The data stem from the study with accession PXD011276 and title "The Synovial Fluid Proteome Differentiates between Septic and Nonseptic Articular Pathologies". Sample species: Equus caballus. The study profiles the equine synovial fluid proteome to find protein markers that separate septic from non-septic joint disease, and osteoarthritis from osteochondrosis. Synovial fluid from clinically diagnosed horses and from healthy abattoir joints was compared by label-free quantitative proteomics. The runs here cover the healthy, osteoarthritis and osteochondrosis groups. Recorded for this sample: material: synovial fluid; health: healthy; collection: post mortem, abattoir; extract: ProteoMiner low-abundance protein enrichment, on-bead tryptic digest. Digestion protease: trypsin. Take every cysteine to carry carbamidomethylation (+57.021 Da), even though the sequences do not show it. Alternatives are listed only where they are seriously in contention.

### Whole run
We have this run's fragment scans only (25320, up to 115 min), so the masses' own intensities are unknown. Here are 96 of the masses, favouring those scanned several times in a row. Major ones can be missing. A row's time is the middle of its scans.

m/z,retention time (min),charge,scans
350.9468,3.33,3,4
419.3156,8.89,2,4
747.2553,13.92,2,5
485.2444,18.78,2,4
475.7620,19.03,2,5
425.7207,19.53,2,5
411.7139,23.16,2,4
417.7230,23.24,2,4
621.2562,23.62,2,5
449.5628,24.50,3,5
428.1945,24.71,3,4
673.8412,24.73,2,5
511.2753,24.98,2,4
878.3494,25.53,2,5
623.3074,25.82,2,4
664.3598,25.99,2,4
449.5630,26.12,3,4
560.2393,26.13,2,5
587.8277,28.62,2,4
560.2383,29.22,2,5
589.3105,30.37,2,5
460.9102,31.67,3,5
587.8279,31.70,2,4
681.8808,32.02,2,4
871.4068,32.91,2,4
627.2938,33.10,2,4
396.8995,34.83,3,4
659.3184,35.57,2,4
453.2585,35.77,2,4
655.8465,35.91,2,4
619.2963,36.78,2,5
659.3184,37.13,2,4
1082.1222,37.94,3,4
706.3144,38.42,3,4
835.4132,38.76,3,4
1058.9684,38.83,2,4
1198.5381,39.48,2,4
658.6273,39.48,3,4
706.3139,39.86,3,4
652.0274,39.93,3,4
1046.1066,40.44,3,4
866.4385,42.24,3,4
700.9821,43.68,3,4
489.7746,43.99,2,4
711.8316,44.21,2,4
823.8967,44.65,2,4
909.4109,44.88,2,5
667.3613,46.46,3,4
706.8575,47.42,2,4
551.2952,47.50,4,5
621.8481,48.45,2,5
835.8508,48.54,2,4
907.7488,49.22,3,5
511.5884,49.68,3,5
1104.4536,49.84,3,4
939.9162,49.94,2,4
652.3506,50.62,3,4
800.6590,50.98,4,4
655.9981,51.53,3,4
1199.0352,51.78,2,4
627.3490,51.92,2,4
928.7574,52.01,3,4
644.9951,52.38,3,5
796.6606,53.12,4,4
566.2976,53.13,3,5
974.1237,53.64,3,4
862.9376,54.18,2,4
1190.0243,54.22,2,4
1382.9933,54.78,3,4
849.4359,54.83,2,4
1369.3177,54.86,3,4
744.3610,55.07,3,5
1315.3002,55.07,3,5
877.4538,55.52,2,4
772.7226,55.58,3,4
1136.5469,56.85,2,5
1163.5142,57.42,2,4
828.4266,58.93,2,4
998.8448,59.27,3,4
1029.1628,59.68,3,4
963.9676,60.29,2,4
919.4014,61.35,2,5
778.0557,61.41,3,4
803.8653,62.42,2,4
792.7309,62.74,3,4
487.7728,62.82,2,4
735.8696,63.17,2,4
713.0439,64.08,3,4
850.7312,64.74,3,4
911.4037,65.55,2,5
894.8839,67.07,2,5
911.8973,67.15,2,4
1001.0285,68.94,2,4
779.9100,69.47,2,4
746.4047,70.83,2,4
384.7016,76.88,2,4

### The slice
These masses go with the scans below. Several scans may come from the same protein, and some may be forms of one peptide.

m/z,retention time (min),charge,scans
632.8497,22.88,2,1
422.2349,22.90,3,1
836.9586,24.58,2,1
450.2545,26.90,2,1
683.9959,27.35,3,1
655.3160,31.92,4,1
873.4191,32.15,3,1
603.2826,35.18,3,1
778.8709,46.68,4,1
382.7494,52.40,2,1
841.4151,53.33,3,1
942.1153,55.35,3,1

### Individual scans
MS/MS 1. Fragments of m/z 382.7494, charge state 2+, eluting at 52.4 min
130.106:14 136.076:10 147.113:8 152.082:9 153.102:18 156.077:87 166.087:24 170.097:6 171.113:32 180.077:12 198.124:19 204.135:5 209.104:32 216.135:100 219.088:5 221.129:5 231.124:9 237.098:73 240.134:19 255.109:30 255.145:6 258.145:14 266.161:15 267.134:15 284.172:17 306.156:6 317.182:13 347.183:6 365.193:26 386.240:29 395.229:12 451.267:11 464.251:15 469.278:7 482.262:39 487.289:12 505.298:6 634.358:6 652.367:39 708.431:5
Assigned peaks: no assignments
Match: no reliable match

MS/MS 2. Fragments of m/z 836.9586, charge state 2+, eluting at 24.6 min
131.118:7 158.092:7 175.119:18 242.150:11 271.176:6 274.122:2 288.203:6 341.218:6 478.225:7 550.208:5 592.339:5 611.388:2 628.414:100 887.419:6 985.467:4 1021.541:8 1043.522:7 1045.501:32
Assigned peaks: 175.119 y1+ | 288.203 y2+ | 628.414 y5+ | 1045.501 b9+ | 158.092 y1-NH3+ | 271.176 y2-NH3+ | 611.388 y5-NH3+ | 242.150 int LQ | 341.218 int INL
Match: LLQTKCDADINLLR
Conf.: low, 60%
Source protein: Centrosomal protein 112 (CEP112, A0A3Q2IF74), if the peptide is right

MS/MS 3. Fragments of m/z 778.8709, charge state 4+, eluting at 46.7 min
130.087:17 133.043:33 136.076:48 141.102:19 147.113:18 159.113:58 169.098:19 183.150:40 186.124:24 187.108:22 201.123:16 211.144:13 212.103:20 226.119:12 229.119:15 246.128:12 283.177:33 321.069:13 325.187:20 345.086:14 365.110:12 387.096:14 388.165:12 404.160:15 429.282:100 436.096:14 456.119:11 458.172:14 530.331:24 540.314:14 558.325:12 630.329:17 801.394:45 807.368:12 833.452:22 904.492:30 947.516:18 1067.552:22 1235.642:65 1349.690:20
Assigned peaks: 147.113 y1+ | 429.282 y4+ | 558.325 y5+ | 833.452 y7+ | 904.492 y8+ | 1067.552 y9+ | 1235.642 y11+ | 1349.690 y12+ | 404.160 b3+ | 630.329 b5+ | 801.394 b8+ | 130.087 y1-NH3+ | 540.314 y5-H2O+ | 133.043 a1+ | 141.102 int PA-CO | 159.113 int VS-CO | 169.098 int PA | 186.124 int GK | 187.108 int VS | 201.123 int DL-CO | 212.103 int NP | 229.119 int DL | 283.177 int PGK | 321.069 int CC | 325.187 int LNP | 388.165 int CLN | 436.096 int DCC | 136.076 imm(Y)
Match: CKDLLGGGVSVEDCCLNPAYAFQEPGKK
Conf.: fairly high, 90%
Source protein: Complement factor properdin (CFP, F6SP74)

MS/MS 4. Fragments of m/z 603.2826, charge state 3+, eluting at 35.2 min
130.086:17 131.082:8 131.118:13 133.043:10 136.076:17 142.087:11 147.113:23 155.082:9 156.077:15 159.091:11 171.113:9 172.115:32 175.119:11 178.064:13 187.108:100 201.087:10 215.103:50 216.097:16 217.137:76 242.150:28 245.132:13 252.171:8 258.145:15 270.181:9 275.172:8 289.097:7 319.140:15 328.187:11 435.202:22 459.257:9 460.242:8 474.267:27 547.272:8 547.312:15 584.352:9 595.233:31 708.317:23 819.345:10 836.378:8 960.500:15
Assigned peaks: 147.113 y1+ | 275.172 y2+ | 435.202 y3+ | 595.233 y4+ | 708.317 y5+ | 836.378 y6+ | 215.103 b2+ | 328.187 b3+ | 130.086 y1-NH3+ | 258.145 y2-NH3+ | 819.345 y6-NH3+ | 187.108 a2+ | 201.087 int AE | 216.097 int SQ | 242.150 int LQ | 289.097 int CQ | 133.043 imm(C(cam))
Match: DVLQAETSQQLCCQK
Conf.: high, 99%
Source protein: Sorting nexin (SNX6, A0A9L0T431)

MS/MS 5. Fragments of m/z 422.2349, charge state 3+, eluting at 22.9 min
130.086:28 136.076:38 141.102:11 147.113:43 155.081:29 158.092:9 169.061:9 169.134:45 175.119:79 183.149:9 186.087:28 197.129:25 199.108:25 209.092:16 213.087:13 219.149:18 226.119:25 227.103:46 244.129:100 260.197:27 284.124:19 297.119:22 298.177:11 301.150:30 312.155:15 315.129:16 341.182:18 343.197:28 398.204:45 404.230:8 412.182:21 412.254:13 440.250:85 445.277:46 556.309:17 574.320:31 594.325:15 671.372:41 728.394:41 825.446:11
Assigned peaks: 147.113 y1+ | 260.197 y2+ | 445.277 y4+ | 574.320 y5+ | 671.372 y6+ | 728.394 y7+ | 825.446 y8+ | 244.129 b2+ | 341.182 b3+ | 440.250 b4+ | 594.325 b6+ | 130.086 y1-NH3+ | 556.309 y5-H2O+ | 226.119 b2-H2O+ | 227.103 b2-NH3+ | 412.254 a4+ | 155.081 int PG | 158.092 int GQ-CO | 169.134 int PV-CO | 186.087 int GQ | 197.129 int PV | 213.087 int DP | 284.124 int GPE | 297.119 int EGQ-H2O | 312.155 int DPV | 315.129 int EGQ | 412.182 int PEGQ
Match: KDPVPGPEGQLK
Conf.: high, 99%
Source protein: Nucleobindin-1 (NUCB1, A0A3Q2KN19)

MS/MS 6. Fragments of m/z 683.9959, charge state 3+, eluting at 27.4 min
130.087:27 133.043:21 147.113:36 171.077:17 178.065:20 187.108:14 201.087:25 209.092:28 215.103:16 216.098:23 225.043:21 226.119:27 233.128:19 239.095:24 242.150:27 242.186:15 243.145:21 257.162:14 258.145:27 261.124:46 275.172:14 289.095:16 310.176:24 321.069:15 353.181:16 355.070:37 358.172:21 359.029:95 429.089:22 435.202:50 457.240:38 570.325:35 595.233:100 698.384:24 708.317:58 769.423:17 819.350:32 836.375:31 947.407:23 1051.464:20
Against scan 4, the neutral mass is about 242.14 Da heavier. Shared peaks include that scan's y1+, y2+, y3+, y4+, y5+ and y6+. Moved by the same mass: scan 4's b2+ to 457.240 (b4+ here), b3+ to 570.325 (b5+ here).
Assigned peaks: 147.113 y1+ | 275.172 y2+ | 435.202 y3+ | 595.233 y4+ | 708.317 y5+ | 836.375 y6+ | 1051.464 y8+ | 243.145 b2+ | 358.172 b3+ | 457.240 b4+ | 570.325 b5+ | 698.384 b6+ | 769.423 b7+ | 130.087 y1-NH3+ | 257.162 y2-H2O+ | 258.145 y2-NH3+ | 819.350 y6-NH3+ | 947.407 y7-NH3+ | 226.119 b2-NH3+ | 171.077 b3-NH3++ | 187.108 int DV-CO | 201.087 int AE | 215.103 int DV | 216.098 int SQ | 242.150 int LQ | 289.095 int CQ | 321.069 int CC | 133.043 imm(C(cam))
Match: NKDVLQAETSQQLCCQK
Conf.: high, 99%
Source protein: Sorting nexin (SNX6, A0A9L0T431)

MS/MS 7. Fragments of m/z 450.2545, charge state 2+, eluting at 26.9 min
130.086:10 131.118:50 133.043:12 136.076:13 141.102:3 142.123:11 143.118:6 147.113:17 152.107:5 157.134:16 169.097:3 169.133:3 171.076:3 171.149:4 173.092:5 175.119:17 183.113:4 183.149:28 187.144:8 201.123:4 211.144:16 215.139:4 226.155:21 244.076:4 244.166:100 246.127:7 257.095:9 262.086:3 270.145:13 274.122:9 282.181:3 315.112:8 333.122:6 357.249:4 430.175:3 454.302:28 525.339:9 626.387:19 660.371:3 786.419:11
Assigned peaks: 147.113 y1+ | 244.166 y2+ | 357.249 y3+ | 454.302 y4+ | 525.339 y5+ | 626.387 y6+ | 786.419 y7+ | 274.122 b2+ | 130.086 y1-NH3+ | 226.155 y2-H2O+ | 246.127 a2+ | 141.102 int AP-CO | 169.097 int AP | 173.092 int TA | 183.149 int PL-CO | 211.144 int PL | 244.076 int CT-H2O | 262.086 int CT | 270.145 int TAP | 282.181 int APL | 315.112 int CTA-H2O | 333.122 int CTA | 430.175 int CTAP | 133.043 imm(C(cam))
Match: LCTAPLPK
Conf.: high, 99%
Source protein: Complement factor properdin (CFP, F6SP74)

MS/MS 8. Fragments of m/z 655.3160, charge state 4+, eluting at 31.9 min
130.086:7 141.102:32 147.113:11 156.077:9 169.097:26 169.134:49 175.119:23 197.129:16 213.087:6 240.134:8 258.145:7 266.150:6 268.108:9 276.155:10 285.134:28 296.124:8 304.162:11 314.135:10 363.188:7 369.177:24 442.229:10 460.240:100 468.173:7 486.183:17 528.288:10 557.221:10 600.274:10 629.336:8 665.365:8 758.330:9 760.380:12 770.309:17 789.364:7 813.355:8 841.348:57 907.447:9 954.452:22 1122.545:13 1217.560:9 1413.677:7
Assigned peaks: 147.113 y1+ | 276.155 y2+ | 363.188 y3+ | 460.240 y4+ | 789.364 y7+ | 1217.560 y11+ | 1413.677 y13+ | 285.134 b2+ | 770.309 b7+ | 841.348 b8+ | 130.086 y1-NH3+ | 258.145 y2-H2O+ | 442.229 y4-H2O+ | 600.274 y11-H2O++ | 813.355 a8+ | 141.102 int AP-CO | 169.097 int AP | 169.134 int PV-CO | 197.129 int PV | 213.087 int PD | 266.150 int PAP | 296.124 int PDT-H2O | 314.135 int PDT | 369.177 int PVGD | 486.183 int PDTGD | 557.221 int PDTGDA
Match: FHPDTGDAPVPAPVGDQKDVDPSEK
Conf.: fairly high, 90%
Source protein: Nucleobindin-1 (NUCB1, A0A3Q2KN19)

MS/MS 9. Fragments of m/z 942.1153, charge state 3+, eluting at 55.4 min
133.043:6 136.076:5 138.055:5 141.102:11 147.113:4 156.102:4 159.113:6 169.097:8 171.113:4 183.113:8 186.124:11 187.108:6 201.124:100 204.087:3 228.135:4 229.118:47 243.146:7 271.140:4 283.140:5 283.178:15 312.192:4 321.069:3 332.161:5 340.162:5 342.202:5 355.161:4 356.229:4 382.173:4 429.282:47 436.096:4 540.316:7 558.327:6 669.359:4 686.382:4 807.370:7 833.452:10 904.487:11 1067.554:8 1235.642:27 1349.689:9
Compared with scan 3, the neutral mass is about 288.13 Da lighter. Shared peaks include scan 3's y1+, y4+, y5+, y7+, y8+, y9+, y11+ and y12+. Shifted by that mass: that scan's b5+ to 342.202 (b3+ here).
Assigned peaks: 147.113 y1+ | 429.282 y4+ | 558.327 y5+ | 686.382 y6+ | 833.452 y7+ | 904.487 y8+ | 1067.554 y9+ | 1235.642 y11+ | 1349.689 y12+ | 229.118 b2+ | 342.202 b3+ | 540.316 y5-H2O+ | 669.359 y6-NH3+ | 201.124 a2+ | 141.102 int PA-CO | 159.113 int VS-CO | 169.097 int PA | 171.113 int LG | 186.124 int GK | 187.108 int VS | 228.135 int LN | 271.140 int GGGV | 283.140 int NPA | 283.178 int PGK | 321.069 int CC | 332.161 int PAY | 355.161 int QEP | 436.096 int DCC | 133.043 imm(C(cam)) | 136.076 imm(Y)
Match: DLLGGGVSVEDCCLNPAYAFQEPGKK
Conf.: fairly high, 90%
Source protein: Complement factor properdin (CFP, F6SP74)

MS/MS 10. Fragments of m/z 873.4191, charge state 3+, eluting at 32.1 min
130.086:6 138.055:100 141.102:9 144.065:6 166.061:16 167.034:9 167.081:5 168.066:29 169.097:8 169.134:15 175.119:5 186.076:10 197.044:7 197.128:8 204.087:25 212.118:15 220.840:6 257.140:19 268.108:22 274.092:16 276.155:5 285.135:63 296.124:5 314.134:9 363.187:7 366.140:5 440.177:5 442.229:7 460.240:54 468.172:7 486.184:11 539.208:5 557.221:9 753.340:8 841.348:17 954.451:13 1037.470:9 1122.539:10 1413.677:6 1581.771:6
Same neutral mass as scan 8, in a different charge state and at about the same time. The peaks in common include scan 8's b2+, b8+, y2+, y3+, y4+ and y13+.
Assigned peaks: 276.155 y2+ | 363.187 y3+ | 460.240 y4+ | 1413.677 y13+ | 1581.771 y15+ | 285.135 b2+ | 841.348 b8+ | 1037.470 b10+ | 130.086 y1-NH3+ | 442.229 y4-H2O+ | 257.140 a2+ | 296.124 int PDT-H2O | 314.134 int PDT | 486.184 int PDTGD | 557.221 int PDTGDA
Match: FHPDTGDAPVPAPVGDQKDVDPSEK
Conf.: fairly high, 90%
Source protein: Nucleobindin-1 (NUCB1, A0A3Q2KN19)

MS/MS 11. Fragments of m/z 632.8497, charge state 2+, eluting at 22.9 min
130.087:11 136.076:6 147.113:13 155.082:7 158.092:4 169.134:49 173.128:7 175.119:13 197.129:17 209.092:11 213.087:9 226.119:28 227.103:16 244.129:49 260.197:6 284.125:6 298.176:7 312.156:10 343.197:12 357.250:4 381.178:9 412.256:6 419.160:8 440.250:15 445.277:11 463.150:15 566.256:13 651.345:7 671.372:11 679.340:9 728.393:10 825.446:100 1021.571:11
Same neutral mass as scan 5, at another charge and at about the same time. Shared peaks include scan 5's b2+, b4+, y1+, y2+, y4+, y6+, y7+ and y8+.
Assigned peaks: 147.113 y1+ | 260.197 y2+ | 445.277 y4+ | 671.372 y6+ | 728.393 y7+ | 825.446 y8+ | 1021.571 y10+ | 244.129 b2+ | 440.250 b4+ | 130.087 y1-NH3+ | 226.119 b2-H2O+ | 227.103 b2-NH3+ | 412.256 a4+ | 155.082 int PG | 169.134 int PV-CO | 197.129 int PV | 213.087 int DP | 284.125 int GPE | 312.156 int DPV | 381.178 int PGPE | 566.256 int PGPEGQ
Match: KDPVPGPEGQLK
Conf.: high, 99%
Source protein: Nucleobindin-1 (NUCB1, A0A3Q2KN19)

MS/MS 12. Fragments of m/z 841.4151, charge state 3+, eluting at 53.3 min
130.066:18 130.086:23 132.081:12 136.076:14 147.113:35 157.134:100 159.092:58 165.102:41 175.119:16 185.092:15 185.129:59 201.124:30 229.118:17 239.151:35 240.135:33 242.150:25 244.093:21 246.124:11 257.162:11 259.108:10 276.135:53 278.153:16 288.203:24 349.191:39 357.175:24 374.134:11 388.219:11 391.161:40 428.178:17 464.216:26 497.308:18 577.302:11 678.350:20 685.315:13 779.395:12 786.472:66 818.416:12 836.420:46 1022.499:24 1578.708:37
Assigned peaks: 147.113 y1+ | 278.153 y2+ | 349.191 y3+ | 464.216 y4+ | 577.302 y5+ | 678.350 y6+ | 779.395 y7+ | 836.420 y8+ | 1022.499 y9+ | 1578.708 y14+ | 185.129 b2+ | 130.086 y1-NH3+ | 818.416 y8-H2O+ | 157.134 a2+ | 185.092 int PS | 201.124 int DL-CO | 229.118 int DL | 242.150 int LQ | 244.093 int QD | 257.162 int QK | 276.135 int FQ | 357.175 int QDL | 391.161 int FQD | 428.178 int PSQD | 159.092 imm(W)
Match: ALFQDLQKPSQDEWGTTLDAMK
Conf.: high, 99%
Source protein: Ferritin light chain (FTL, P02791)

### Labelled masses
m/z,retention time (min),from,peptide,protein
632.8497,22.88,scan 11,KDPVPGPEGQLK,NUCB1
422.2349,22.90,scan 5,KDPVPGPEGQLK,NUCB1
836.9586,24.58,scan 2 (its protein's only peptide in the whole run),LLQTKCDADINLLR (uncertain),"CEP112, if the peptide is right (rests on one peptide)"
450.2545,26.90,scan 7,LCTAPLPK,CFP
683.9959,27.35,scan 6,NKDVLQAETSQQLCCQK,SNX6
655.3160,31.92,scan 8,FHPDTGDAPVPAPVGDQKDVDPSEK,NUCB1
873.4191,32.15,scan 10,FHPDTGDAPVPAPVGDQKDVDPSEK,NUCB1
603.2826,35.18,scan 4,DVLQAETSQQLCCQK,SNX6
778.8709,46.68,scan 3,CKDLLGGGVSVEDCCLNPAYAFQEPGKK,CFP
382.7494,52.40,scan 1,unassigned,-
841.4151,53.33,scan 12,ALFQDLQKPSQDEWGTTLDAMK,FTL
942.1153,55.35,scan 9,DLLGGGVSVEDCCLNPAYAFQEPGKK,CFP

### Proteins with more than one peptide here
- Scans 3, 7 and 9: 3 peptides of Complement factor properdin (CFP, F6SP74). These scans cover residues 42-69 and 405-412 of its 468 residues.
- Scans 4 and 6: 2 peptides of Sorting nexin (SNX6, A0A9L0T431). These scans cover residues 334-350 of its 394 residues.
- Scans 5, 8, 10 and 11: 2 peptides of Nucleobindin-1 (NUCB1, A0A3Q2KN19). These scans cover residues 424-460 of its 477 residues.